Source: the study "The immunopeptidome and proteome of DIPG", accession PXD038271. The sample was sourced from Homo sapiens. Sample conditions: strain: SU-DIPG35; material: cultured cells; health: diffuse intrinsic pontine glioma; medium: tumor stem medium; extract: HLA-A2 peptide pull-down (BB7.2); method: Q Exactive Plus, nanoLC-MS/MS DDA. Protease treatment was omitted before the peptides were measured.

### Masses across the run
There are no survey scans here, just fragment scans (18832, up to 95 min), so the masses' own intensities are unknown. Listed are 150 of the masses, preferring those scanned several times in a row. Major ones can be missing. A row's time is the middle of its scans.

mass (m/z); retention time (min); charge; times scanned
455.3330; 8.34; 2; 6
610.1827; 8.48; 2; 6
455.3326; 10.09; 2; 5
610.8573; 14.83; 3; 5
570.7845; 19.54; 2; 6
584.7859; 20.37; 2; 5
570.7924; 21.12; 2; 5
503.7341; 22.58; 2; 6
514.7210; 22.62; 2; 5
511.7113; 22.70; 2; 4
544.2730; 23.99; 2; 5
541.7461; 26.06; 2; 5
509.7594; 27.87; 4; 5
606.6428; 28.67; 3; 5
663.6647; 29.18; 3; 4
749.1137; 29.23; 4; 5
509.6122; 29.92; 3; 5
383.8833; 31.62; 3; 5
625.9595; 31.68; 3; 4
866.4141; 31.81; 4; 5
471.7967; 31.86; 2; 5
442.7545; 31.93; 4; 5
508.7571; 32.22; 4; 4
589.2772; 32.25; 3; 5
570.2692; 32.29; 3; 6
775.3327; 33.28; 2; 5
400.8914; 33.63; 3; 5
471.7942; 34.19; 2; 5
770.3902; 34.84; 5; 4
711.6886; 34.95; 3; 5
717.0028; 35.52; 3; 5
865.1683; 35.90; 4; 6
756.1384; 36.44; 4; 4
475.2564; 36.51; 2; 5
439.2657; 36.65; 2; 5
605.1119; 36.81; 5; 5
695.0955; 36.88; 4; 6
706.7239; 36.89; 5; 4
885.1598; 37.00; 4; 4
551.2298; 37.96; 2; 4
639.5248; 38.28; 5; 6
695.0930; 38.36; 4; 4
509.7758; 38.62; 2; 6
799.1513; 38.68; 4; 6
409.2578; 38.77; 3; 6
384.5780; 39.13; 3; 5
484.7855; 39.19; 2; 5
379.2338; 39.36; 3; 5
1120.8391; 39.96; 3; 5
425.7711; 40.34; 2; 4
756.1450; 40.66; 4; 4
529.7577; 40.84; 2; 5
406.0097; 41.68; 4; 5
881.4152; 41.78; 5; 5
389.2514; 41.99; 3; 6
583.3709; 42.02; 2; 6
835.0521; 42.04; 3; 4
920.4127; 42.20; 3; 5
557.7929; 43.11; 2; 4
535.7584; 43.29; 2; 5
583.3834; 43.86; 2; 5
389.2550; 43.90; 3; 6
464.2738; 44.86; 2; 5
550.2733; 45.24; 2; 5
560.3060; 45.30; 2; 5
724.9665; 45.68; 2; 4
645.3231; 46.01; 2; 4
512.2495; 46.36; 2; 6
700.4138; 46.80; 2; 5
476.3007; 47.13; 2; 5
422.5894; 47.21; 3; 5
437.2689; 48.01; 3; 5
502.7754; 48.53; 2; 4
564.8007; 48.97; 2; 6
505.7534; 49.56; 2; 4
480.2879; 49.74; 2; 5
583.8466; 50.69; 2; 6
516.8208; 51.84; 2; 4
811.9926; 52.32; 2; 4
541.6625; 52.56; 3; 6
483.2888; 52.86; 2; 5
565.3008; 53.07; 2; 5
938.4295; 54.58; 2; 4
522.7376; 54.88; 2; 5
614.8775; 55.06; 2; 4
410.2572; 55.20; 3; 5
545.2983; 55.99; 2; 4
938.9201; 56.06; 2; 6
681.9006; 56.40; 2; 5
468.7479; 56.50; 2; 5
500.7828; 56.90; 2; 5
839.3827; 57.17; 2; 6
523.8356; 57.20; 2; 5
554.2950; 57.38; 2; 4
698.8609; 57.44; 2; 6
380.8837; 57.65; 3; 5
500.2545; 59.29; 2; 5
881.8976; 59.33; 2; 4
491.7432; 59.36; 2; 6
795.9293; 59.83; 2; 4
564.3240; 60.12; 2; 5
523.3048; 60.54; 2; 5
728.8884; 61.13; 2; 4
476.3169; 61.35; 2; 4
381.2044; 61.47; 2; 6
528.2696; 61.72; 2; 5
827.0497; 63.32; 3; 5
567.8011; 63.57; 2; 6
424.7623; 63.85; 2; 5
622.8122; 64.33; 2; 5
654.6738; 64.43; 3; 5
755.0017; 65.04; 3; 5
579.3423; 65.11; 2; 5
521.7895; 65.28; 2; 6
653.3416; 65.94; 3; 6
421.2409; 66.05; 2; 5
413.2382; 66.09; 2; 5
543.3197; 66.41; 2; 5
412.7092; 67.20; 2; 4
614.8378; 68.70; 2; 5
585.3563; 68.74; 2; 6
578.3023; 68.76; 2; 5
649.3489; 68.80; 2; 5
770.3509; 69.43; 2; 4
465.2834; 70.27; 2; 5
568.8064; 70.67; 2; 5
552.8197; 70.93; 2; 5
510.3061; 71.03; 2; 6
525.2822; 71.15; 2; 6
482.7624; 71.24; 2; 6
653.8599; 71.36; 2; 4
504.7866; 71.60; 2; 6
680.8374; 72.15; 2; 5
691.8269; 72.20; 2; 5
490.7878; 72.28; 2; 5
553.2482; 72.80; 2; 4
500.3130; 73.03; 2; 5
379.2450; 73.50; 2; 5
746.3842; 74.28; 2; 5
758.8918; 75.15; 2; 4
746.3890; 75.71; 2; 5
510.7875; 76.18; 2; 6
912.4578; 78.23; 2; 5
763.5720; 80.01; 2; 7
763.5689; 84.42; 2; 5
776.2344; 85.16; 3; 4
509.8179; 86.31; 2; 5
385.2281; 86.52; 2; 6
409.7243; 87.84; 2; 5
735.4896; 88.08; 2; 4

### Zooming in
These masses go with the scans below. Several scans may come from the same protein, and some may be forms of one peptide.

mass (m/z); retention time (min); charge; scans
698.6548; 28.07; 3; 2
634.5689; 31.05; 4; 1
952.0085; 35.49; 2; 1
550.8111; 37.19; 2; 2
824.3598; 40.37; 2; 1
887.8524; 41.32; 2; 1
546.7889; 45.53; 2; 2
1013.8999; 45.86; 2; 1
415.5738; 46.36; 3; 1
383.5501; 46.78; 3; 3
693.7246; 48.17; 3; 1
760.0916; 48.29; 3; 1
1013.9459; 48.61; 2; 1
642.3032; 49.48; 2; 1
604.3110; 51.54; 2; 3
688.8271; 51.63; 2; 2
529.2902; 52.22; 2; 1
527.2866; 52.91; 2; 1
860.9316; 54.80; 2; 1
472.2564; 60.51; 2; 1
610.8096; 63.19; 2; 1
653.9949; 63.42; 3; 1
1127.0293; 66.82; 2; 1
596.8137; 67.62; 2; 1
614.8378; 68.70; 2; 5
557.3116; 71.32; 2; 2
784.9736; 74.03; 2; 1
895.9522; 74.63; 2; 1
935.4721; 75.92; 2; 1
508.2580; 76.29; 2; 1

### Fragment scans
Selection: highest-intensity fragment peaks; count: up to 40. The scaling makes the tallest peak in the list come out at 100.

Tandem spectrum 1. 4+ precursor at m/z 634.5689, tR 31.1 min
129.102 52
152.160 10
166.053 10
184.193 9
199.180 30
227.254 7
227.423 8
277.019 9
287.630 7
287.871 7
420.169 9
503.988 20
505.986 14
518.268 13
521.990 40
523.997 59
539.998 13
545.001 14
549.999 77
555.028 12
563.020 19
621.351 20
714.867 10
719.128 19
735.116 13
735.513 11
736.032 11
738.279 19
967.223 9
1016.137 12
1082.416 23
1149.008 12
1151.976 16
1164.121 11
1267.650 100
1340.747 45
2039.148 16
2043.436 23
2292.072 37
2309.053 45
First choice: LIKTVETRDGQVINETSQHHDD
Certainty: 90%
Protein: Vimentin (VIM, P08670)
What each peak is:
129.102 52 unassigned
152.160 10 unassigned
166.053 10 unassigned
184.193 9 unassigned
199.180 30 a2
227.254 7 unassigned
227.423 8 unassigned
277.019 9 unassigned
287.630 7 unassigned
287.871 7 unassigned
420.169 9 y7²⁺
503.988 20 unassigned
505.986 14 unassigned
518.268 13 unassigned
521.990 40 unassigned
523.997 59 unassigned
539.998 13 unassigned
545.001 14 unassigned
549.999 77 unassigned
555.028 12 unassigned
563.020 19 unassigned
621.351 20 b11²⁺
714.867 10 unassigned
719.128 19 unassigned
735.116 13 unassigned
735.513 11 unassigned
736.032 11 unassigned
738.279 19 y6
967.223 9 unassigned
1016.137 12 unassigned
1082.416 23 y9
1149.008 12 unassigned
1151.976 16 unassigned
1164.121 11 unassigned
1267.650 100 unassigned
1340.747 45 b12
2039.148 16 unassigned
2043.436 23 unassigned
2292.072 37 y20-NH3
2309.053 45 y20

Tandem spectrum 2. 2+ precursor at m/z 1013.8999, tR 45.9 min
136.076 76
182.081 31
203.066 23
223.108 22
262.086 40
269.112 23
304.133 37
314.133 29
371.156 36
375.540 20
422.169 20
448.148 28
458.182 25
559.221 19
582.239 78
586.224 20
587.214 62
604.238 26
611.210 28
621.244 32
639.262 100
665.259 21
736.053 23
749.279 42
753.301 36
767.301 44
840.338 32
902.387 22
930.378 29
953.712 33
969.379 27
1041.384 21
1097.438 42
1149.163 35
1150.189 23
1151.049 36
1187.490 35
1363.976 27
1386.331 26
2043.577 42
First choice: GVM[Oxidation]NGEYYQESNGPTDSY
Certainty: 99%
Protein: Clathrin light chain A (CLTA, P09496)
What each peak is:
136.076 76 immonium Y
182.081 31 y1
203.066 23 internal DS
223.108 22 unassigned
262.086 40 internal M[Oxidation]N
269.112 23 y2
304.133 37 b3
314.133 29 internal PTD
371.156 36 internal GPTD
375.540 20 unassigned
422.169 20 unassigned
448.148 28 internal M[Oxidation]NGE
458.182 25 unassigned
559.221 19 unassigned
582.239 78 y5
586.224 20 b6-H2O
587.214 62 b6-NH3
604.238 26 b6
611.210 28 unassigned
621.244 32 y6-H2O
639.262 100 y6
665.259 21 unassigned
736.053 23 unassigned
749.279 42 unassigned
753.301 36 y7
767.301 44 b7
840.338 32 y8
902.387 22 unassigned
930.378 29 b8
953.712 33 unassigned
969.379 27 y9
1041.384 21 b9-NH3
1097.438 42 y10
1149.163 35 unassigned
1150.189 23 unassigned
1151.049 36 unassigned
1187.490 35 unassigned
1363.976 27 unassigned
1386.331 26 unassigned
2043.577 42 unassigned

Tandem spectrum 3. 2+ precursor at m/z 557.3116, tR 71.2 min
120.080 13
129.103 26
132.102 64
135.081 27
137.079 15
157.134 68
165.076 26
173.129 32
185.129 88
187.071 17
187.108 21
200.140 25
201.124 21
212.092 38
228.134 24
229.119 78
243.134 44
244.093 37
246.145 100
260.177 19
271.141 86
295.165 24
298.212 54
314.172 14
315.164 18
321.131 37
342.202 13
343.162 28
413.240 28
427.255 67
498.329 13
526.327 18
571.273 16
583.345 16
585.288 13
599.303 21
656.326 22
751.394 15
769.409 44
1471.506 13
First choice: ALIEVGEGVNL
Certainty: 99%
Protein: Paraneoplastic antigen-like protein 8A (PNMA8A, Q86V59)
What each peak is:
120.080 13 unassigned
129.103 26 unassigned
132.102 64 y1
135.081 27 unassigned
137.079 15 unassigned
157.134 68 a2
165.076 26 unassigned
173.129 32 unassigned
185.129 88 b2
187.071 17 internal GE
187.108 21 unassigned
200.140 25 unassigned
201.124 21 unassigned
212.092 38 unassigned
228.134 24 y2-H2O
229.119 78 y2-NH3
243.134 44 internal IE
244.093 37 internal GEG
246.145 100 y2
260.177 19 unassigned
271.141 86 internal GVN
295.165 24 unassigned
298.212 54 b3
314.172 14 unassigned
315.164 18 unassigned
321.131 37 unassigned
342.202 13 internal IEV
343.162 28 internal VGEG
413.240 28 unassigned
427.255 67 b4
498.329 13 a5
526.327 18 b5
571.273 16 y6-NH3
583.345 16 b6
585.288 13 unassigned
599.303 21 unassigned
656.326 22 unassigned
751.394 15 b8-H2O
769.409 44 b8
1471.506 13 unassigned

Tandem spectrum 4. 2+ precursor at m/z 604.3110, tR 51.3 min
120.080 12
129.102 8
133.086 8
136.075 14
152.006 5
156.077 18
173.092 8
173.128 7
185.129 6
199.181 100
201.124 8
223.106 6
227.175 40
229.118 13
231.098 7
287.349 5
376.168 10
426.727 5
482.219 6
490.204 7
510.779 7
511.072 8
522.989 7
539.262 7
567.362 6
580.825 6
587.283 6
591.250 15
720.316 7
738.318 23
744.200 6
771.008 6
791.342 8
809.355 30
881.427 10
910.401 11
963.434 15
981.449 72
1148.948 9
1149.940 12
First choice: LIATAFTNGYH
Certainty: 99%
Protein: RNA-binding protein Musashi homolog 1 (MSI1, O43347) (or a close relative)
What each peak is:
120.080 12 immonium F
129.102 8 unassigned
133.086 8 unassigned
136.075 14 immonium Y
152.006 5 unassigned
156.077 18 y1
173.092 8 internal AT
173.128 7 unassigned
185.129 6 internal IA
199.181 100 a2
201.124 8 unassigned
223.106 6 unassigned
227.175 40 b2
229.118 13 unassigned
231.098 7 unassigned
287.349 5 unassigned
376.168 10 unassigned
426.727 5 unassigned
482.219 6 y9-H2O²⁺
490.204 7 y4
510.779 7 unassigned
511.072 8 unassigned
522.989 7 unassigned
539.262 7 unassigned
567.362 6 unassigned
580.825 6 unassigned
587.283 6 unassigned
591.250 15 y5
720.316 7 y6-H2O
738.318 23 y6
744.200 6 unassigned
771.008 6 unassigned
791.342 8 y7-H2O
809.355 30 y7
881.427 10 unassigned
910.401 11 y8
963.434 15 y9-H2O
981.449 72 y9
1148.948 9 unassigned
1149.940 12 unassigned

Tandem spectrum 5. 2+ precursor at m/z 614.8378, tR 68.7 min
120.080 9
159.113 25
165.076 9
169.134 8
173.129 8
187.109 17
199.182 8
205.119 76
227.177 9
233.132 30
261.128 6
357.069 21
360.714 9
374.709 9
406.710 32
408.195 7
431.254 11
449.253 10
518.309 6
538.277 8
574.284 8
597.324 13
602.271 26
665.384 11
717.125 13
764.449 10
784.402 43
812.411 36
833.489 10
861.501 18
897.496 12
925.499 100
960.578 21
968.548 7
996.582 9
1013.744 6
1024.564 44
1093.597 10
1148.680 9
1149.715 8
First choice: M[Oxidation]LFGHPLLVSV
Certainty: 99%
Protein: Ubiquitin carboxyl-terminal hydrolase 11 (USP11, P51784)
What each peak is:
120.080 9 immonium F
159.113 25 unassigned
165.076 9 unassigned
169.134 8 unassigned
173.129 8 unassigned
187.109 17 y2-H2O
199.182 8 internal LL-CO
205.119 76 y2
227.177 9 internal LL
233.132 30 a2
261.128 6 b2
357.069 21 unassigned
360.714 9 unassigned
374.709 9 unassigned
406.710 32 b7²⁺
408.195 7 b3
431.254 11 unassigned
449.253 10 unassigned
518.309 6 unassigned
538.277 8 b5-CH4SO
574.284 8 a5
597.324 13 unassigned
602.271 26 b5
665.384 11 unassigned
717.125 13 unassigned
764.449 10 unassigned
784.402 43 unassigned
812.411 36 b7
833.489 10 unassigned
861.501 18 b8-CH4SO
897.496 12 a8
925.499 100 b8
960.578 21 unassigned
968.548 7 y9
996.582 9 unassigned
1013.744 6 unassigned
1024.564 44 b9
1093.597 10 b10-H2O
1148.680 9 unassigned
1149.715 8 unassigned

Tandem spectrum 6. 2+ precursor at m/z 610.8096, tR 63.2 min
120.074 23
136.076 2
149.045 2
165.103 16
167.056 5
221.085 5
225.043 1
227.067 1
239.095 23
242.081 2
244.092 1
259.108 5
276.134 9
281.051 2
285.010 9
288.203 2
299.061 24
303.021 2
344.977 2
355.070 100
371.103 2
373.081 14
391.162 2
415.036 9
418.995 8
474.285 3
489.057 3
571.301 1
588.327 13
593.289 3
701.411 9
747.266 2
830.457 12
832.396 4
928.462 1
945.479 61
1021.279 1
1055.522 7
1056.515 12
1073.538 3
First choice: FQDEINWRL
Certainty: 99%
Protein: Ubiquitin carboxyl-terminal hydrolase 11 (USP11, P51784)
What each peak is:
120.074 23 unassigned
136.076 2 unassigned
149.045 2 unassigned
165.103 16 unassigned
167.056 5 unassigned
221.085 5 unassigned
225.043 1 unassigned
227.067 1 unassigned
239.095 23 unassigned
242.081 2 unassigned
244.092 1 unassigned
259.108 5 b2-NH3
276.134 9 b2
281.051 2 unassigned
285.010 9 unassigned
288.203 2 y2
299.061 24 unassigned
303.021 2 unassigned
344.977 2 unassigned
355.070 100 unassigned
371.103 2 unassigned
373.081 14 unassigned
391.162 2 b3
415.036 9 unassigned
418.995 8 unassigned
474.285 3 y3
489.057 3 unassigned
571.301 1 y4-NH3
588.327 13 y4
593.289 3 unassigned
701.411 9 y5
747.266 2 unassigned
830.457 12 y6
832.396 4 unassigned
928.462 1 y7-NH3
945.479 61 y7
1021.279 1 unassigned
1055.522 7 y8-H2O
1056.515 12 y8-NH3
1073.538 3 y8

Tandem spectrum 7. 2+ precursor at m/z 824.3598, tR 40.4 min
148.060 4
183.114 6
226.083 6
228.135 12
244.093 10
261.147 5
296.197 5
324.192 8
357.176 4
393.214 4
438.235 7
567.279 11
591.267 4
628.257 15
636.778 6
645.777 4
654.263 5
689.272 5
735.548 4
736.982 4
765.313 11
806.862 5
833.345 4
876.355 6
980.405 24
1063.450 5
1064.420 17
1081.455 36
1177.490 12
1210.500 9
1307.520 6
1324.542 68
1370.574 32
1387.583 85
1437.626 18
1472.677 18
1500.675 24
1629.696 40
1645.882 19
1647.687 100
First choice: [Gln->pyro-Glu]-QVINETSQHHDDLE
Certainty: 99%
Protein: Vimentin (VIM, P08670)
What each peak is:
148.060 4 y1
183.114 6 a2
226.083 6 internal NE-H2O
228.135 12 internal IN
244.093 10 internal NE
261.147 5 y2
296.197 5 a3
324.192 8 b3
357.176 4 internal INE
393.214 4 unassigned
438.235 7 b4
567.279 11 b5
591.267 4 unassigned
628.257 15 y5
636.778 6 b11²⁺
645.777 4 unassigned
654.263 5 y11-NH3²⁺
689.272 5 unassigned
735.548 4 unassigned
736.982 4 unassigned
765.313 11 y6
806.862 5 unassigned
833.345 4 unassigned
876.355 6 y7-NH3
980.405 24 y8
1063.450 5 y9-H2O
1064.420 17 y9-NH3
1081.455 36 y9
1177.490 12 unassigned
1210.500 9 y10
1307.520 6 y11-NH3
1324.542 68 y11
1370.574 32 b12-NH3
1387.583 85 b12
1437.626 18 y12
1472.677 18 a13
1500.675 24 b13
1629.696 40 unassigned
1645.882 19 unassigned
1647.687 100 unassigned

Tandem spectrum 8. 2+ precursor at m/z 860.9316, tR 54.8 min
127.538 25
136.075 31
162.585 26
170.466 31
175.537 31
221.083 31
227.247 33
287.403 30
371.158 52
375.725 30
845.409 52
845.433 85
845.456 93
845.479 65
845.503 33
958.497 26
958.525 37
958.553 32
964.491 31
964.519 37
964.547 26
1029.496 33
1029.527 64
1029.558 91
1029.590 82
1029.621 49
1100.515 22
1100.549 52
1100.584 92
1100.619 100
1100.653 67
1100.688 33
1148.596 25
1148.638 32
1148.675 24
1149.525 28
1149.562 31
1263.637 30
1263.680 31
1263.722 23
First choice: GPTDSYAAISQVDRLQ
Certainty: 90%
Protein: Clathrin light chain A (CLTA, P09496)
What each peak is:
127.538 25 unassigned
136.075 31 immonium Y
162.585 26 unassigned
170.466 31 unassigned
175.537 31 unassigned
221.083 31 unassigned
227.247 33 unassigned
287.403 30 unassigned
371.158 52 b4
375.725 30 unassigned
845.409 52 unassigned
845.433 85 unassigned
845.456 93 y7
845.479 65 unassigned
845.503 33 unassigned
958.497 26 unassigned
958.525 37 y8
958.553 32 unassigned
964.491 31 unassigned
964.519 37 unassigned
964.547 26 unassigned
1029.496 33 unassigned
1029.527 64 unassigned
1029.558 91 y9
1029.590 82 unassigned
1029.621 49 unassigned
1100.515 22 unassigned
1100.549 52 unassigned
1100.584 92 unassigned
1100.619 100 y10
1100.653 67 unassigned
1100.688 33 unassigned
1148.596 25 unassigned
1148.638 32 unassigned
1148.675 24 unassigned
1149.525 28 unassigned
1149.562 31 unassigned
1263.637 30 unassigned
1263.680 31 y11
1263.722 23 unassigned

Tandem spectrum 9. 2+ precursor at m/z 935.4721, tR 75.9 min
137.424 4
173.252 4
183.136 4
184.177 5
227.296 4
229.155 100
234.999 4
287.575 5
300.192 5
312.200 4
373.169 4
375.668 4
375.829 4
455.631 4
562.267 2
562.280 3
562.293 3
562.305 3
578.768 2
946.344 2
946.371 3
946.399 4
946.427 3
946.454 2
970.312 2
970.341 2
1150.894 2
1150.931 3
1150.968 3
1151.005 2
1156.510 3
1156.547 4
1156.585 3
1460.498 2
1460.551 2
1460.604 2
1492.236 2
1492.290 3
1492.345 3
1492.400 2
First choice: [Acetyl]-SDKDDIETPLLTEAAPI
Certainty: 90%
Protein: Protein FAM114A2 (FAM114A2, Q9NRY5)
What each peak is:
137.424 4 unassigned
173.252 4 unassigned
183.136 4 unassigned
184.177 5 unassigned
227.296 4 unassigned
229.155 100 y2
234.999 4 unassigned
287.575 5 unassigned
300.192 5 y3
312.200 4 unassigned
373.169 4 b3
375.668 4 unassigned
375.829 4 unassigned
455.631 4 unassigned
562.267 2 unassigned
562.280 3 unassigned
562.293 3 unassigned
562.305 3 unassigned
578.768 2 b10²⁺
946.344 2 unassigned
946.371 3 unassigned
946.399 4 b8
946.427 3 unassigned
946.454 2 unassigned
970.312 2 unassigned
970.341 2 unassigned
1150.894 2 unassigned
1150.931 3 unassigned
1150.968 3 unassigned
1151.005 2 unassigned
1156.510 3 unassigned
1156.547 4 b10
1156.585 3 unassigned
1460.498 2 unassigned
1460.551 2 unassigned
1460.604 2 unassigned
1492.236 2 unassigned
1492.290 3 unassigned
1492.345 3 unassigned
1492.400 2 unassigned

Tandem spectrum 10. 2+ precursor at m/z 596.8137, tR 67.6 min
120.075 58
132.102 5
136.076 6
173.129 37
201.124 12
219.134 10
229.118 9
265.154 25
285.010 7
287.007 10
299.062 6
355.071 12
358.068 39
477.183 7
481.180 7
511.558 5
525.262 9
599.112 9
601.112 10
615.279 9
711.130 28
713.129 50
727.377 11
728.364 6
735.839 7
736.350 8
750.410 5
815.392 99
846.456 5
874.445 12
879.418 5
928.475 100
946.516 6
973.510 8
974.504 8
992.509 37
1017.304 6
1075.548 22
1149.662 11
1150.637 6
First choice: SILDRDDIFV
Certainty: 99%
Protein: Ubiquitin carboxyl-terminal hydrolase 11 (USP11, P51784)
What each peak is:
120.075 58 unassigned
132.102 5 unassigned
136.076 6 unassigned
173.129 37 a2
201.124 12 b2
219.134 10 unassigned
229.118 9 internal LD
265.154 25 y2
285.010 7 unassigned
287.007 10 unassigned
299.062 6 unassigned
355.071 12 unassigned
358.068 39 unassigned
477.183 7 unassigned
481.180 7 unassigned
511.558 5 unassigned
525.262 9 unassigned
599.112 9 unassigned
601.112 10 unassigned
615.279 9 unassigned
711.130 28 unassigned
713.129 50 unassigned
727.377 11 unassigned
728.364 6 unassigned
735.839 7 unassigned
736.350 8 unassigned
750.410 5 unassigned
815.392 99 b7
846.456 5 unassigned
874.445 12 unassigned
879.418 5 y7
928.475 100 b8
946.516 6 unassigned
973.510 8 unassigned
974.504 8 y8-H2O
992.509 37 y8
1017.304 6 unassigned
1075.548 22 b9
1149.662 11 unassigned
1150.637 6 unassigned

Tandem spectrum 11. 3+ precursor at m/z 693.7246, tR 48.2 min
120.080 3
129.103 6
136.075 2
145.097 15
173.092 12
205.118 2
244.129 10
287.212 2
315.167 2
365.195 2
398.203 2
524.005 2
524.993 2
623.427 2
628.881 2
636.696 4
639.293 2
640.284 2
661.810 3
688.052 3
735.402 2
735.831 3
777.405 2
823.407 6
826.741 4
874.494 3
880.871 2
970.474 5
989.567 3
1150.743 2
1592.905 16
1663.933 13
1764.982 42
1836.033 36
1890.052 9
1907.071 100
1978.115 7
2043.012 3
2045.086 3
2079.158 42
First choice: TAAATAPRIKKFAIYRWD
Certainty: 99%
Protein: Succinate dehydrogenase [ubiquinone] iron-sulfur subunit, mitochondrial (SDHB, P21912)
What each peak is:
120.080 3 immonium F
129.103 6 unassigned
136.075 2 immonium Y
145.097 15 a2
173.092 12 b2
205.118 2 unassigned
244.129 10 b3
287.212 2 unassigned
315.167 2 b4
365.195 2 unassigned
398.203 2 b5-H2O
524.005 2 unassigned
524.993 2 unassigned
623.427 2 unassigned
628.881 2 b12²⁺
636.696 4 unassigned
639.293 2 y4
640.284 2 unassigned
661.810 3 unassigned
688.052 3 precursor-NH3³⁺
735.402 2 unassigned
735.831 3 unassigned
777.405 2 unassigned
823.407 6 y6
826.741 4 unassigned
874.494 3 y14-NH3²⁺
880.871 2 unassigned
970.474 5 y7
989.567 3 y17²⁺
1150.743 2 unassigned
1592.905 16 y12
1663.933 13 y13
1764.982 42 y14
1836.033 36 y15
1890.052 9 y16-NH3
1907.071 100 y16
1978.115 7 y17
2043.012 3 unassigned
2045.086 3 unassigned
2079.158 42 precursor

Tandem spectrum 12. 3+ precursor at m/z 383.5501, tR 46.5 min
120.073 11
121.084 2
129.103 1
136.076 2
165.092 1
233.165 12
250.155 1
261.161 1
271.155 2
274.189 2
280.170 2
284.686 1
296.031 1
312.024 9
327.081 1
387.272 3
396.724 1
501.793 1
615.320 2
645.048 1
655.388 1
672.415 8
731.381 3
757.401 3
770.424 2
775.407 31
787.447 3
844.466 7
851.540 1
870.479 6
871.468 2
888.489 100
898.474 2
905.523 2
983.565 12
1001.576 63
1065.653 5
First choice: FLTDREVRL
Certainty: 99%
Protein: Rho-associated protein kinase 1 (ROCK1, Q13464) (or a close relative)
What each peak is:
120.073 11 unassigned
121.084 2 unassigned
129.103 1 unassigned
136.076 2 unassigned
165.092 1 unassigned
233.165 12 a2
250.155 1 unassigned
261.161 1 b2
271.155 2 unassigned
274.189 2 unassigned
280.170 2 unassigned
284.686 1 unassigned
296.031 1 unassigned
312.024 9 unassigned
327.081 1 unassigned
387.272 3 y3
396.724 1 unassigned
501.793 1 unassigned
615.320 2 b5-H2O
645.048 1 unassigned
655.388 1 y5-NH3
672.415 8 y5
731.381 3 unassigned
757.401 3 unassigned
770.424 2 y6-NH3
775.407 31 unassigned
787.447 3 y6
844.466 7 unassigned
851.540 1 unassigned
870.479 6 y7-H2O
871.468 2 y7-NH3
888.489 100 y7
898.474 2 unassigned
905.523 2 unassigned
983.565 12 y8-H2O
1001.576 63 y8
1065.653 5 unassigned

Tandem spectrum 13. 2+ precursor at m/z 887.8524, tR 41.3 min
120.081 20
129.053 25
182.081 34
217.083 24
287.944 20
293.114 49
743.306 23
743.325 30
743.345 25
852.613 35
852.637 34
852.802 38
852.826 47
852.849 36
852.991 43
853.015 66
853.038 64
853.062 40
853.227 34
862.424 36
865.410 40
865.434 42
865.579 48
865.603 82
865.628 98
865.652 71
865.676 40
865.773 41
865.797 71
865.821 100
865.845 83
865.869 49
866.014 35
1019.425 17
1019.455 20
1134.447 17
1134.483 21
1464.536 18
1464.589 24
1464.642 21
First choice: RAADEEAFEDNSEEY
Certainty: 90%
Protein: Exportin-2 (CSE1L, P55060)
What each peak is:
120.081 20 immonium F
129.053 25 unassigned
182.081 34 y1
217.083 24 unassigned
287.944 20 unassigned
293.114 49 y2-H2O
743.306 23 unassigned
743.325 30 b7
743.345 25 unassigned
852.613 35 unassigned
852.637 34 unassigned
852.802 38 unassigned
852.826 47 unassigned
852.849 36 unassigned
852.991 43 unassigned
853.015 66 unassigned
853.038 64 unassigned
853.062 40 unassigned
853.227 34 unassigned
862.424 36 unassigned
865.410 40 unassigned
865.434 42 unassigned
865.579 48 unassigned
865.603 82 unassigned
865.628 98 unassigned
865.652 71 unassigned
865.676 40 unassigned
865.773 41 unassigned
865.797 71 unassigned
865.821 100 unassigned
865.845 83 unassigned
865.869 49 unassigned
866.014 35 unassigned
1019.425 17 unassigned
1019.455 20 b9
1134.447 17 unassigned
1134.483 21 b10
1464.536 18 unassigned
1464.589 24 b13
1464.642 21 unassigned

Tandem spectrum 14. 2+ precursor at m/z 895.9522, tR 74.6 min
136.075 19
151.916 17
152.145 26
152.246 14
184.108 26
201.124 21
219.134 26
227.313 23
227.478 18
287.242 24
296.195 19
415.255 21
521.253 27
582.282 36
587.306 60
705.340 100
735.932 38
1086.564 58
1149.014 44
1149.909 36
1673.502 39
First choice: LSLTDELSNLPSTGGSLS
Certainty: 90%
Protein: Charged multivesicular body protein 2a (CHMP2A, O43633)
What each peak is:
136.075 19 unassigned
151.916 17 unassigned
152.145 26 unassigned
152.246 14 unassigned
184.108 26 unassigned
201.124 21 b2
219.134 26 y2
227.313 23 unassigned
227.478 18 unassigned
287.242 24 unassigned
296.195 19 b3-H2O
415.255 21 b4
521.253 27 y6
582.282 36 unassigned
587.306 60 unassigned
705.340 100 y8
735.932 38 unassigned
1086.564 58 b10
1149.014 44 unassigned
1149.909 36 unassigned
1673.502 39 unassigned

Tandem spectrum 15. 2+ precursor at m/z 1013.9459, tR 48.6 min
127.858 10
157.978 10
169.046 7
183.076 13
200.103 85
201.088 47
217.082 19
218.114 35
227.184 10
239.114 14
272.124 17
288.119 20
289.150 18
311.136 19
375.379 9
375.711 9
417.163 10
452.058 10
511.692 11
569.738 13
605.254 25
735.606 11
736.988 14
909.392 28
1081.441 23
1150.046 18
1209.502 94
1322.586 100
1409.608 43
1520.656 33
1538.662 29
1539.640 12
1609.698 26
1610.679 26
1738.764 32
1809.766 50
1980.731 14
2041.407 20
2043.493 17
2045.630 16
First choice: THPELDTDGDGALSEAEAQA
Certainty: 99%
Protein: Glucosidase 2 subunit beta (PRKCSH, P14314)
What each peak is:
127.858 10 unassigned
157.978 10 unassigned
169.046 7 unassigned
183.076 13 unassigned
200.103 85 y2-H2O
201.088 47 y2-NH3
217.082 19 internal DT
218.114 35 y2
227.184 10 unassigned
239.114 14 b2
272.124 17 y3-NH3
288.119 20 internal SEA
289.150 18 y3
311.136 19 unassigned
375.379 9 unassigned
375.711 9 unassigned
417.163 10 internal SEAE
452.058 10 unassigned
511.692 11 unassigned
569.738 13 b11²⁺
605.254 25 b12²⁺
735.606 11 unassigned
736.988 14 unassigned
909.392 28 b8
1081.441 23 b10
1150.046 18 unassigned
1209.502 94 b12
1322.586 100 b13
1409.608 43 b14
1520.656 33 b15-H2O
1538.662 29 b15
1539.640 12 unassigned
1609.698 26 b16
1610.679 26 unassigned
1738.764 32 unassigned
1809.766 50 b18
1980.731 14 unassigned
2041.407 20 unassigned
2043.493 17 unassigned
2045.630 16 unassigned

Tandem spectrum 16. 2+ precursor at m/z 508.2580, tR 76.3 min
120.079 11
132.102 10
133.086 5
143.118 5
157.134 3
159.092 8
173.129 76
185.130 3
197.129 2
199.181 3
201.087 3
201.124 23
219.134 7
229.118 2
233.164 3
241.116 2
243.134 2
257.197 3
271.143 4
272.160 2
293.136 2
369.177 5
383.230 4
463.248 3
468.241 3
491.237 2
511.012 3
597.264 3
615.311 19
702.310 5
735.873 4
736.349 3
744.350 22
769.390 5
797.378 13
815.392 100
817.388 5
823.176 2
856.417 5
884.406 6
First choice: SLAYNTFSI
Certainty: 80%
Lower-ranked matches: none of these, probability 20%
Protein: Tyrosine-protein kinase ABL2 (ABL2, P42684), if the peptide is right
What each peak is:
120.079 11 immonium F
132.102 10 y1
133.086 5 unassigned
143.118 5 unassigned
157.134 3 internal LA-CO
159.092 8 unassigned
173.129 76 a2
185.130 3 internal LA
197.129 2 unassigned
199.181 3 unassigned
201.087 3 unassigned
201.124 23 b2
219.134 7 y2
229.118 2 unassigned
233.164 3 unassigned
241.116 2 unassigned
243.134 2 unassigned
257.197 3 unassigned
271.143 4 unassigned
272.160 2 b3
293.136 2 unassigned
369.177 5 unassigned
383.230 4 unassigned
463.248 3 unassigned
468.241 3 unassigned
491.237 2 unassigned
511.012 3 unassigned
597.264 3 unassigned
615.311 19 unassigned
702.310 5 unassigned
735.873 4 unassigned
736.349 3 unassigned
744.350 22 y6
769.390 5 a7
797.378 13 b7
815.392 100 y7
817.388 5 unassigned
823.176 2 unassigned
856.417 5 a8
884.406 6 b8

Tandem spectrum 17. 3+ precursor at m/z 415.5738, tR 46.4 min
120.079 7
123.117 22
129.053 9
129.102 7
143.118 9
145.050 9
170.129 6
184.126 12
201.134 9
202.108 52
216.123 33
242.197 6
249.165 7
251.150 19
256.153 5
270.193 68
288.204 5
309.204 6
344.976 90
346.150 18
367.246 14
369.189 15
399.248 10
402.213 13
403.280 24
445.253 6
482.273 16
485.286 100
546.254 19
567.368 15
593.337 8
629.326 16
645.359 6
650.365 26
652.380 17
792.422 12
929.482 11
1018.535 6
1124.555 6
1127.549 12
First choice: RLPPEGILHNV
Certainty: 99%
Protein: Intermembrane lipid transfer protein VPS13D (VPS13D, Q5THJ4)
What each peak is:
120.079 7 unassigned
123.117 22 unassigned
129.053 9 unassigned
129.102 7 unassigned
143.118 9 unassigned
145.050 9 unassigned
170.129 6 unassigned
184.126 12 b3²⁺
201.134 9 unassigned
202.108 52 unassigned
216.123 33 unassigned
242.197 6 a2
249.165 7 unassigned
251.150 19 unassigned
256.153 5 unassigned
270.193 68 b2
288.204 5 unassigned
309.204 6 unassigned
344.976 90 unassigned
346.150 18 unassigned
367.246 14 b3
369.189 15 y3
399.248 10 unassigned
402.213 13 unassigned
403.280 24 unassigned
445.253 6 unassigned
482.273 16 y4
485.286 100 unassigned
546.254 19 unassigned
567.368 15 unassigned
593.337 8 b5
629.326 16 unassigned
645.359 6 unassigned
650.365 26 b6
652.380 17 y6
792.422 12 unassigned
929.482 11 unassigned
1018.535 6 unassigned
1124.555 6 unassigned
1127.549 12 unassigned

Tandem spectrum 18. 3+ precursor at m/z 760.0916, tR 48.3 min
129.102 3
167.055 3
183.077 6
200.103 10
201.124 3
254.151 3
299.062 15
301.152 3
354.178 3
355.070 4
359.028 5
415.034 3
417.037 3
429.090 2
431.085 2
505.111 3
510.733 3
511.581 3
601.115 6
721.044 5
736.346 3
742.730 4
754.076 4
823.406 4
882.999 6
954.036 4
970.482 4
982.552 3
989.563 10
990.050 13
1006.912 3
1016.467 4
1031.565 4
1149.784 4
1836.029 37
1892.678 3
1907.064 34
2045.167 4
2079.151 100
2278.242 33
Relative to scan 11, this peptide measures about 199.10 Da heavier. The peaks in common include scan 11's y6, y7, y15, y16 and y17²⁺.
First choice: AQTAAATAPRIKKFAIYRWD
Certainty: 90%
Protein: Succinate dehydrogenase [ubiquinone] iron-sulfur subunit, mitochondrial (SDHB, P21912)
What each peak is:
129.102 3 unassigned
167.055 3 unassigned
183.077 6 b2-NH3
200.103 10 b2
201.124 3 unassigned
254.151 3 unassigned
299.062 15 unassigned
301.152 3 b3
354.178 3 b4-H2O
355.070 4 unassigned
359.028 5 unassigned
415.034 3 unassigned
417.037 3 unassigned
429.090 2 unassigned
431.085 2 unassigned
505.111 3 unassigned
510.733 3 unassigned
511.581 3 unassigned
601.115 6 unassigned
721.044 5 unassigned
736.346 3 unassigned
742.730 4 unassigned
754.076 4 unassigned
823.406 4 y6
882.999 6 y14²⁺
954.036 4 y16²⁺
970.482 4 y7
982.552 3 unassigned
989.563 10 y17²⁺
990.050 13 unassigned
1006.912 3 unassigned
1016.467 4 unassigned
1031.565 4 y18-NH3²⁺
1149.784 4 unassigned
1836.029 37 y15
1892.678 3 unassigned
1907.064 34 y16
2045.167 4 unassigned
2079.151 100 y18
2278.242 33 precursor

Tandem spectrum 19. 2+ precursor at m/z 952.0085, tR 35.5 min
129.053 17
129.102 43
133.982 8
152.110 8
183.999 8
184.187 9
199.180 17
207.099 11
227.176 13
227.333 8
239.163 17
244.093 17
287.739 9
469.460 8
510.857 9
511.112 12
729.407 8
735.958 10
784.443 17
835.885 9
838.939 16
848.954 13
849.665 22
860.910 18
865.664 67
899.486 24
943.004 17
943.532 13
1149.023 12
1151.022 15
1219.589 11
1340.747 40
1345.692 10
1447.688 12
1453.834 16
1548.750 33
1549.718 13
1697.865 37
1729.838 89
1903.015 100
First choice: LIKTVETRDGQVINETS
Certainty: 99%
Protein: Vimentin (VIM, P08670)
What each peak is:
129.053 17 unassigned
129.102 43 unassigned
133.982 8 unassigned
152.110 8 unassigned
183.999 8 unassigned
184.187 9 unassigned
199.180 17 a2
207.099 11 y2
227.176 13 b2
227.333 8 unassigned
239.163 17 unassigned
244.093 17 unassigned
287.739 9 unassigned
469.460 8 unassigned
510.857 9 unassigned
511.112 12 unassigned
729.407 8 unassigned
735.958 10 unassigned
784.443 17 b14²⁺
835.885 9 unassigned
838.939 16 unassigned
848.954 13 b15²⁺
849.665 22 unassigned
860.910 18 unassigned
865.664 67 unassigned
899.486 24 b16²⁺
943.004 17 precursor-H2O²⁺
943.532 13 unassigned
1149.023 12 unassigned
1151.022 15 unassigned
1219.589 11 y11
1340.747 40 b12
1345.692 10 unassigned
1447.688 12 y13
1453.834 16 b13
1548.750 33 y14
1549.718 13 unassigned
1697.865 37 unassigned
1729.838 89 unassigned
1903.015 100 precursor

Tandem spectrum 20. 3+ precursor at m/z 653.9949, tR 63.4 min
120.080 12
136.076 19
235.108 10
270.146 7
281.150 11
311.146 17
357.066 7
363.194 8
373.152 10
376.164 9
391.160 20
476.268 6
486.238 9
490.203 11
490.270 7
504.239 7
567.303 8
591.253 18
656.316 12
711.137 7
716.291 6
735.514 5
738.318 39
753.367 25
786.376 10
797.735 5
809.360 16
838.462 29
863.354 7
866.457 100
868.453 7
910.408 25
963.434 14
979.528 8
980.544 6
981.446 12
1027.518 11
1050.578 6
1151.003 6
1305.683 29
Against scan 4, this peptide measures about 752.36 Da heavier. Shared peaks include that scan's y4, y5, y6, y7, y8 and y9. Shifted by that mass: scan 4's b2 to 979.53 (b10 here).
First choice: FGHSLGGPLIATAFTNGYH
Certainty: 99%
Protein: RNA-binding protein Musashi homolog 1 (MSI1, O43347)
What each peak is:
120.080 12 immonium F
136.076 19 immonium Y
235.108 10 unassigned
270.146 7 unassigned
281.150 11 unassigned
311.146 17 unassigned
357.066 7 unassigned
363.194 8 unassigned
373.152 10 unassigned
376.164 9 y3
391.160 20 unassigned
476.268 6 unassigned
486.238 9 unassigned
490.203 11 y4
490.270 7 b10²⁺
504.239 7 unassigned
567.303 8 b12-H2O²⁺
591.253 18 y5
656.316 12 b7
711.137 7 unassigned
716.291 6 unassigned
735.514 5 unassigned
738.318 39 y6
753.367 25 b8
786.376 10 unassigned
797.735 5 unassigned
809.360 16 y7
838.462 29 a9
863.354 7 unassigned
866.457 100 b9
868.453 7 unassigned
910.408 25 y8
963.434 14 y9-H2O
979.528 8 b10
980.544 6 unassigned
981.446 12 y9
1027.518 11 unassigned
1050.578 6 b11
1151.003 6 unassigned
1305.683 29 unassigned

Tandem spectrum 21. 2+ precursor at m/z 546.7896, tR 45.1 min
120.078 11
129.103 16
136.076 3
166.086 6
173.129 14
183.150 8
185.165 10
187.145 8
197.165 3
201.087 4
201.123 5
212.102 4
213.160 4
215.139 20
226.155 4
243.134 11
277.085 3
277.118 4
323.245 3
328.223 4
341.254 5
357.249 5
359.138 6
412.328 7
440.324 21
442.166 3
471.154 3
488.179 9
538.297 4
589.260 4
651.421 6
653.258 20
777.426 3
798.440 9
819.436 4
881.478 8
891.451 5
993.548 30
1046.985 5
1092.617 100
First choice: KVIVPNM[Oxidation]EF
Certainty: 99%
Protein: Exportin-2 (CSE1L, P55060)
What each peak is:
120.078 11 unassigned
129.103 16 unassigned
136.076 3 unassigned
166.086 6 y1
173.129 14 unassigned
183.150 8 unassigned
185.165 10 unassigned
187.145 8 unassigned
197.165 3 unassigned
201.087 4 unassigned
201.123 5 unassigned
212.102 4 unassigned
213.160 4 unassigned
215.139 20 unassigned
226.155 4 unassigned
243.134 11 unassigned
277.085 3 unassigned
277.118 4 y2-H2O
323.245 3 b3-H2O
328.223 4 unassigned
341.254 5 b3
357.249 5 unassigned
359.138 6 unassigned
412.328 7 a4
440.324 21 b4
442.166 3 y3
471.154 3 unassigned
488.179 9 unassigned
538.297 4 unassigned
589.260 4 y5-CH4SO
651.421 6 b6
653.258 20 y5
777.426 3 unassigned
798.440 9 b7
819.436 4 unassigned
881.478 8 unassigned
891.451 5 unassigned
993.548 30 unassigned
1046.985 5 unassigned
1092.617 100 unassigned

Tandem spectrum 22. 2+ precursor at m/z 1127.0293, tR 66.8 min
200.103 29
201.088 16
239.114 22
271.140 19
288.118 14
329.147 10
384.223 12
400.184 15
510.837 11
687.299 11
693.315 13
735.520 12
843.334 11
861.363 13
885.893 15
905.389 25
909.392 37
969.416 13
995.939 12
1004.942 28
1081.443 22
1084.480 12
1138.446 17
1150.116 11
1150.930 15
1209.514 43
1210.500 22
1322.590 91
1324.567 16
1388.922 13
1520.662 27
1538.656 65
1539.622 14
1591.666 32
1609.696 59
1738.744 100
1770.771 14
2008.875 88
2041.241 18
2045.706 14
Against scan 15, the neutral mass is about 226.17 Da heavier. Shared peaks include that scan's b2, b8, b10, b12, b13, b15 and b16.
First choice: THPELDTDGDGALSEAEAQALL
Certainty: 99%
Protein: Glucosidase 2 subunit beta (PRKCSH, P14314)
What each peak is:
200.103 29 internal AQ
201.088 16 internal EA
239.114 22 b2
271.140 19 internal AQA
288.118 14 internal SEA
329.147 10 internal EAQ
384.223 12 internal AQAL
400.184 15 internal AEAQ
510.837 11 unassigned
687.299 11 unassigned
693.315 13 b6
735.520 12 unassigned
843.334 11 unassigned
861.363 13 unassigned
885.893 15 unassigned
905.389 25 b18²⁺
909.392 37 b8
969.416 13 b19²⁺
995.939 12 b20-H2O²⁺
1004.942 28 b20²⁺
1081.443 22 b10
1084.480 12 unassigned
1138.446 17 b11
1150.116 11 unassigned
1150.930 15 unassigned
1209.514 43 b12
1210.500 22 unassigned
1322.590 91 b13
1324.567 16 unassigned
1388.922 13 unassigned
1520.662 27 b15-H2O
1538.656 65 b15
1539.622 14 unassigned
1591.666 32 b16-H2O
1609.696 59 b16
1738.744 100 b17
1770.771 14 unassigned
2008.875 88 b20
2041.241 18 unassigned
2045.706 14 unassigned

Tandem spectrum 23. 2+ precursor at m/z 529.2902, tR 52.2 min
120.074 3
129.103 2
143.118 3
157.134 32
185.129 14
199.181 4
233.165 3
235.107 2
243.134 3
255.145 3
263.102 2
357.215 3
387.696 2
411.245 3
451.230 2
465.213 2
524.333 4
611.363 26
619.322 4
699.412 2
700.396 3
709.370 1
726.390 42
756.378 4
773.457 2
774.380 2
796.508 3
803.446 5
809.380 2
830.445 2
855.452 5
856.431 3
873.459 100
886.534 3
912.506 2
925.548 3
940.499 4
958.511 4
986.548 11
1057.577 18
First choice: ALFDSLRHV
Certainty: 99%
Protein: Protein FAM181B (FAM181B, A6NEQ2)
What each peak is:
120.074 3 unassigned
129.103 2 unassigned
143.118 3 unassigned
157.134 32 a2
185.129 14 b2
199.181 4 unassigned
233.165 3 unassigned
235.107 2 internal FD-CO
243.134 3 unassigned
255.145 3 y2
263.102 2 internal FD
357.215 3 unassigned
387.696 2 unassigned
411.245 3 y3
451.230 2 unassigned
465.213 2 unassigned
524.333 4 y4
611.363 26 y5
619.322 4 unassigned
699.412 2 unassigned
700.396 3 unassigned
709.370 1 y6-NH3
726.390 42 y6
756.378 4 unassigned
773.457 2 unassigned
774.380 2 unassigned
796.508 3 unassigned
803.446 5 b7
809.380 2 unassigned
830.445 2 unassigned
855.452 5 y7-H2O
856.431 3 y7-NH3
873.459 100 y7
886.534 3 unassigned
912.506 2 a8
925.548 3 unassigned
940.499 4 b8
958.511 4 unassigned
986.548 11 y8
1057.577 18 precursor

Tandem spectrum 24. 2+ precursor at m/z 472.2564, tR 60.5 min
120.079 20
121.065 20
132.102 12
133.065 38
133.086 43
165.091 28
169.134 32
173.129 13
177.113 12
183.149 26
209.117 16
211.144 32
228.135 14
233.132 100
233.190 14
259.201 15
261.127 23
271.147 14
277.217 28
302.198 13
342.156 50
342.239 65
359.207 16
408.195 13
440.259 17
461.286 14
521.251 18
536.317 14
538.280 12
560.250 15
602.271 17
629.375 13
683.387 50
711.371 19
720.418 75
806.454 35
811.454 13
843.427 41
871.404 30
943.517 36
Compared with scan 5, this peptide measures about 285.16 Da lighter. Recurring here: scan 5's b2, b3 and b5. Moved by the same mass: scan 5's y9 to 683.39 (y6 here).
First choice: M[Oxidation]LFGHPLL
Certainty: 99%
Protein: Ubiquitin carboxyl-terminal hydrolase 11 (USP11, P51784)
What each peak is:
120.079 20 immonium F
121.065 20 unassigned
132.102 12 y1
133.065 38 unassigned
133.086 43 unassigned
165.091 28 unassigned
169.134 32 unassigned
173.129 13 unassigned
177.113 12 unassigned
183.149 26 unassigned
209.117 16 unassigned
211.144 32 unassigned
228.135 14 unassigned
233.132 100 a2
233.190 14 unassigned
259.201 15 unassigned
261.127 23 b2
271.147 14 unassigned
277.217 28 unassigned
302.198 13 unassigned
342.156 50 internal FGH
342.239 65 y3
359.207 16 unassigned
408.195 13 b3
440.259 17 precursor-CH4SO²⁺
461.286 14 y4-H2O
521.251 18 unassigned
536.317 14 y5
538.280 12 b5-CH4SO
560.250 15 unassigned
602.271 17 b5
629.375 13 unassigned
683.387 50 y6
711.371 19 unassigned
720.418 75 unassigned
806.454 35 unassigned
811.454 13 unassigned
843.427 41 unassigned
871.404 30 unassigned
943.517 36 unassigned

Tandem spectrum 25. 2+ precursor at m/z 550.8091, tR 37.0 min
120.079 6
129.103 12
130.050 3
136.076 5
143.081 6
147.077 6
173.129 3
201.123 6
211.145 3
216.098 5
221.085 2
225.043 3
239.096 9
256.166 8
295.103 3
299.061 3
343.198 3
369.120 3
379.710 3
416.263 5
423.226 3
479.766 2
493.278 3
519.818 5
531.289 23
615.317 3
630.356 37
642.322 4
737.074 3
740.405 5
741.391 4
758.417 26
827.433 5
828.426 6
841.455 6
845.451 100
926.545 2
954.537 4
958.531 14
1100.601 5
First choice: AAISQVDRLQ
Certainty: 99%
Protein: Clathrin light chain A (CLTA, P09496)
What each peak is:
120.079 6 unassigned
129.103 12 unassigned
130.050 3 y1-NH3
136.076 5 unassigned
143.081 6 b2
147.077 6 y1
173.129 3 internal IS-CO
201.123 6 internal IS
211.145 3 unassigned
216.098 5 internal SQ
221.085 2 unassigned
225.043 3 unassigned
239.096 9 unassigned
256.166 8 b3
295.103 3 unassigned
299.061 3 unassigned
343.198 3 b4
369.120 3 unassigned
379.710 3 y6²⁺
416.263 5 y3
423.226 3 y7²⁺
479.766 2 y8²⁺
493.278 3 unassigned
519.818 5 unassigned
531.289 23 y4
615.317 3 unassigned
630.356 37 y5
642.322 4 unassigned
737.074 3 unassigned
740.405 5 y6-H2O
741.391 4 y6-NH3
758.417 26 y6
827.433 5 y7-H2O
828.426 6 y7-NH3
841.455 6 b8
845.451 100 y7
926.545 2 a9
954.537 4 b9
958.531 14 y8
1100.601 5 precursor

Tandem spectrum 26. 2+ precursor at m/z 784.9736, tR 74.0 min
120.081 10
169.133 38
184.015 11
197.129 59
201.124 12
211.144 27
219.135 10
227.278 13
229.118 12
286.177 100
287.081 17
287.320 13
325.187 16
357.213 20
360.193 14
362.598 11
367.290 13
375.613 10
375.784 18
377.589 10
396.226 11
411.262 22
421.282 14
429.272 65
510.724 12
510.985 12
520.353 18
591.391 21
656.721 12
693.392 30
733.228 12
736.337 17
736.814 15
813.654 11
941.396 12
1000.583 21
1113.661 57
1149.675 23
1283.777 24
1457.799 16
First choice: VAPTPVQPPIIVAPVA
Certainty: 90%
Protein: Ribosome-binding protein 1 (RRBP1, Q9P2E9)
What each peak is:
120.081 10 unassigned
169.133 38 unassigned
184.015 11 unassigned
197.129 59 unassigned
201.124 12 unassigned
211.144 27 unassigned
219.135 10 unassigned
227.278 13 unassigned
229.118 12 unassigned
286.177 100 y3
287.081 17 unassigned
287.320 13 unassigned
325.187 16 internal PVQ
357.213 20 y4
360.193 14 unassigned
362.598 11 unassigned
367.290 13 unassigned
375.613 10 unassigned
375.784 18 unassigned
377.589 10 unassigned
396.226 11 unassigned
411.262 22 unassigned
421.282 14 internal PPII
429.272 65 unassigned
510.724 12 unassigned
510.985 12 unassigned
520.353 18 unassigned
591.391 21 internal PPIIVA
656.721 12 unassigned
693.392 30 b7
733.228 12 unassigned
736.337 17 unassigned
736.814 15 unassigned
813.654 11 unassigned
941.396 12 unassigned
1000.583 21 b10
1113.661 57 b11
1149.675 23 unassigned
1283.777 24 b13
1457.799 16 unassigned

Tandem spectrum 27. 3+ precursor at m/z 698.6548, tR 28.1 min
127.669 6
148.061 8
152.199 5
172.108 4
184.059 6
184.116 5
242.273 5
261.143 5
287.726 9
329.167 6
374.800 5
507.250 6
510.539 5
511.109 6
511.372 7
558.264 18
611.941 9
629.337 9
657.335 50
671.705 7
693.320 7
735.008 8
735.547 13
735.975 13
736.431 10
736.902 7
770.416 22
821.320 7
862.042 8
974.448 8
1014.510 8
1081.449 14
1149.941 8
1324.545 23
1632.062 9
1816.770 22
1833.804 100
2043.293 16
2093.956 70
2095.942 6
Against scan 7, this peptide measures about 446.24 Da heavier. Recurring here: that scan's y1, y2, y9 and y11. Moved by the same mass: that scan's b3 to 770.42 (b7 here), b12 to 1833.80 (b16 here).
First choice: TRDGQVINETSQHHDDLE
Certainty: 90%
Protein: Vimentin (VIM, P08670)
What each peak is:
127.669 6 unassigned
148.061 8 y1
152.199 5 unassigned
172.108 4 unassigned
184.059 6 unassigned
184.116 5 unassigned
242.273 5 unassigned
261.143 5 y2
287.726 9 unassigned
329.167 6 b6²⁺
374.800 5 unassigned
507.250 6 b9²⁺
510.539 5 unassigned
511.109 6 unassigned
511.372 7 unassigned
558.264 18 b5
611.941 9 unassigned
629.337 9 a6
657.335 50 b6
671.705 7 unassigned
693.320 7 unassigned
735.008 8 unassigned
735.547 13 unassigned
735.975 13 unassigned
736.431 10 unassigned
736.902 7 unassigned
770.416 22 b7
821.320 7 unassigned
862.042 8 unassigned
974.448 8 unassigned
1014.510 8 unassigned
1081.449 14 y9
1149.941 8 unassigned
1324.545 23 y11
1632.062 9 unassigned
1816.770 22 b16-NH3
1833.804 100 b16
2043.293 16 unassigned
2093.956 70 precursor
2095.942 6 unassigned

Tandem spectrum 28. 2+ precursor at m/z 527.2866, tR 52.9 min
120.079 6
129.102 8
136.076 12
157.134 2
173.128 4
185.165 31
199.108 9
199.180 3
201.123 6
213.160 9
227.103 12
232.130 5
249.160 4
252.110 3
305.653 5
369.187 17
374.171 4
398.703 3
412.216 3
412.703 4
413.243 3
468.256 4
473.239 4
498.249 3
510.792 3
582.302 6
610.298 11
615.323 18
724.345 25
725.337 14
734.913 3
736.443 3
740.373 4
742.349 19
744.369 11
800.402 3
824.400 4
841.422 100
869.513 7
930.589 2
First choice: LVPEFVHNV
Certainty: 99%
Protein: Protein TANC2 (TANC2, Q9HCD6)
What each peak is:
120.079 6 immonium F
129.102 8 unassigned
136.076 12 unassigned
157.134 2 unassigned
173.128 4 unassigned
185.165 31 a2
199.108 9 internal PE-CO
199.180 3 unassigned
201.123 6 unassigned
213.160 9 b2
227.103 12 internal PE
232.130 5 y2
249.160 4 unassigned
252.110 3 internal HN
305.653 5 unassigned
369.187 17 y3
374.171 4 internal PEF
398.703 3 unassigned
412.216 3 unassigned
412.703 4 y7-NH3²⁺
413.243 3 unassigned
468.256 4 y4
473.239 4 internal VPEF
498.249 3 internal FVHN
510.792 3 unassigned
582.302 6 unassigned
610.298 11 internal PEFVH
615.323 18 y5
724.345 25 internal PEFVHN
725.337 14 unassigned
734.913 3 unassigned
736.443 3 unassigned
740.373 4 unassigned
742.349 19 unassigned
744.369 11 y6
800.402 3 unassigned
824.400 4 y7-NH3
841.422 100 y7
869.513 7 unassigned
930.589 2 unassigned

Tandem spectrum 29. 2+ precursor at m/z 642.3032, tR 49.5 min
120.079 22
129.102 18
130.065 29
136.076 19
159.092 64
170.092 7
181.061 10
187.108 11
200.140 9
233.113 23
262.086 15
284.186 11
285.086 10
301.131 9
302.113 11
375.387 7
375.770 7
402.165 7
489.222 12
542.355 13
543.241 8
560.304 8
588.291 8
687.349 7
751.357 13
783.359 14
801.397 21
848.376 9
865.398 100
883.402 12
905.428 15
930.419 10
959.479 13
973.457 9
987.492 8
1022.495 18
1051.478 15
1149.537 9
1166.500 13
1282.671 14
First choice: NM[Oxidation]ARVYNWDV
Certainty: 99%
Protein: Prefoldin subunit 3 (VBP1, P61758)
What each peak is:
120.079 22 unassigned
129.102 18 unassigned
130.065 29 unassigned
136.076 19 immonium Y
159.092 64 immonium W
170.092 7 unassigned
181.061 10 unassigned
187.108 11 unassigned
200.140 9 unassigned
233.113 23 y2
262.086 15 b2
284.186 11 unassigned
285.086 10 unassigned
301.131 9 internal NW
302.113 11 internal WD
375.387 7 unassigned
375.770 7 unassigned
402.165 7 unassigned
489.222 12 b4
542.355 13 unassigned
543.241 8 unassigned
560.304 8 unassigned
588.291 8 b5
687.349 7 unassigned
751.357 13 b6
783.359 14 unassigned
801.397 21 b7-CH4SO
848.376 9 b7-NH3
865.398 100 b7
883.402 12 unassigned
905.428 15 unassigned
930.419 10 unassigned
959.479 13 unassigned
973.457 9 unassigned
987.492 8 unassigned
1022.495 18 y8
1051.478 15 b8
1149.537 9 unassigned
1166.500 13 b9
1282.671 14 unassigned

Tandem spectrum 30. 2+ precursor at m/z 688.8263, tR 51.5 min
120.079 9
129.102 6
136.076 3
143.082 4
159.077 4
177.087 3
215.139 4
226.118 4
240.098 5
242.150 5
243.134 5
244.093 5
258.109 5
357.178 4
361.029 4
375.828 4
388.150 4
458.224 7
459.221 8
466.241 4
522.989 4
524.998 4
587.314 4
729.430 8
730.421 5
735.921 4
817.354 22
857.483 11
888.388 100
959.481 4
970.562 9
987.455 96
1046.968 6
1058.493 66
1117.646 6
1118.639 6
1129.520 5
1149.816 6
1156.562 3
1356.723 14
First choice: [Acetyl]-M[Oxidation]EERAAAAVAAAAS
Certainty: 90%
Protein: Striatin-4 (STRN4, Q9NRL3)
What each peak is:
120.079 9 unassigned
129.102 6 unassigned
136.076 3 unassigned
143.082 4 internal AA
159.077 4 y2-H2O
177.087 3 y2
215.139 4 unassigned
226.118 4 unassigned
240.098 5 unassigned
242.150 5 internal AAV
243.134 5 unassigned
244.093 5 unassigned
258.109 5 unassigned
357.178 4 unassigned
361.029 4 unassigned
375.828 4 unassigned
388.150 4 unassigned
458.224 7 unassigned
459.221 8 unassigned
466.241 4 unassigned
522.989 4 unassigned
524.998 4 unassigned
587.314 4 unassigned
729.430 8 unassigned
730.421 5 unassigned
735.921 4 unassigned
817.354 22 b7
857.483 11 unassigned
888.388 100 b8
959.481 4 unassigned
970.562 9 unassigned
987.455 96 b9
1046.968 6 unassigned
1058.493 66 b10
1117.646 6 unassigned
1118.639 6 unassigned
1129.520 5 b11
1149.816 6 unassigned
1156.562 3 unassigned
1356.723 14 unassigned

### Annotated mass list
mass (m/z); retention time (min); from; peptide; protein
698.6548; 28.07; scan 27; TRDGQVINETSQHHDDLE; VIM
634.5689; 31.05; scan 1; LIKTVETRDGQVINETSQHHDD; VIM
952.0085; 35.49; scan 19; LIKTVETRDGQVINETS; VIM
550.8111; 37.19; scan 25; AAISQVDRLQ; CLTA
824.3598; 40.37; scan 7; [Gln->pyro-Glu]-QVINETSQHHDDLE; VIM
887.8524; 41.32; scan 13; RAADEEAFEDNSEEY; CSE1L
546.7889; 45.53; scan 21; KVIVPNM[Oxidation]EF; CSE1L
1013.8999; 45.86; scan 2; GVM[Oxidation]NGEYYQESNGPTDSY; CLTA
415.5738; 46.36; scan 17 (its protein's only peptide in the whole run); RLPPEGILHNV; VPS13D (rests on one peptide)
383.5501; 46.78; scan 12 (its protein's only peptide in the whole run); FLTDREVRL; ROCK1 (or a close relative) (rests on one peptide)
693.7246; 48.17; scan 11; TAAATAPRIKKFAIYRWD; SDHB
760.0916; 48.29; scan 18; AQTAAATAPRIKKFAIYRWD; SDHB
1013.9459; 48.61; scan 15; THPELDTDGDGALSEAEAQA; PRKCSH
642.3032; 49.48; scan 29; NM[Oxidation]ARVYNWDV; VBP1
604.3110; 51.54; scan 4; LIATAFTNGYH; MSI1 (or a close relative)
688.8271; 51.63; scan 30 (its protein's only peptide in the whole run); [Acetyl]-M[Oxidation]EERAAAAVAAAAS; STRN4 (rests on one peptide)
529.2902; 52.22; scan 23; ALFDSLRHV; FAM181B
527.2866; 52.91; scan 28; LVPEFVHNV; TANC2
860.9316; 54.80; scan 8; GPTDSYAAISQVDRLQ; CLTA
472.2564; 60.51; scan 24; M[Oxidation]LFGHPLL; USP11
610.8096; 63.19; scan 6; FQDEINWRL; USP11
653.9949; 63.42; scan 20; FGHSLGGPLIATAFTNGYH; MSI1
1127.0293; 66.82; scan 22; THPELDTDGDGALSEAEAQALL; PRKCSH
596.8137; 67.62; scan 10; SILDRDDIFV; USP11
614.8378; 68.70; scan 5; M[Oxidation]LFGHPLLVSV; USP11
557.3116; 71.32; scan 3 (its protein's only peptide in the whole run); ALIEVGEGVNL; PNMA8A (rests on one peptide)
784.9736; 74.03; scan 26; VAPTPVQPPIIVAPVA; RRBP1
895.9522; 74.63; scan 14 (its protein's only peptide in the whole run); LSLTDELSNLPSTGGSLS; CHMP2A (rests on one peptide)
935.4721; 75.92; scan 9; [Acetyl]-SDKDDIETPLLTEAAPI; FAM114A2
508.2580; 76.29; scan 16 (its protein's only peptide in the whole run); SLAYNTFSI (uncertain); ABL2, if the peptide is right (rests on one peptide)

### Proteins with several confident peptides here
- Scans 1, 7, 19 and 27: 4 peptides of Vimentin (VIM, P08670). These scans cover residues 443-466 of its 466 residues.
- Scans 2, 8 and 25: 3 peptides of Clathrin light chain A (CLTA, P09496). These scans cover residues 77-104 of its 248 residues.
- Scans 4 and 20: 2 peptides of RNA-binding protein Musashi homolog 1 (MSI1, O43347). These scans cover residues 344-362 of its 362 residues. 1 of the peptides could also come from a close relative.
- Scans 5, 6, 10 and 24: 4 peptides of Ubiquitin carboxyl-terminal hydrolase 11 (USP11, P51784). These scans cover residues 137-145, 562-571 and 611-621 of its 963 residues.
- Scans 11 and 18: 2 peptides of Succinate dehydrogenase [ubiquinone] iron-sulfur subunit, mitochondrial (SDHB, P21912). These scans cover residues 29-48 of its 280 residues.
- Scans 13 and 21: 2 peptides of Exportin-2 (CSE1L, P55060). These scans cover residues 346-369 of its 971 residues.
- Scans 15 and 22: 2 peptides of Glucosidase 2 subunit beta (PRKCSH, P14314). These scans cover residues 236-257 of its 528 residues.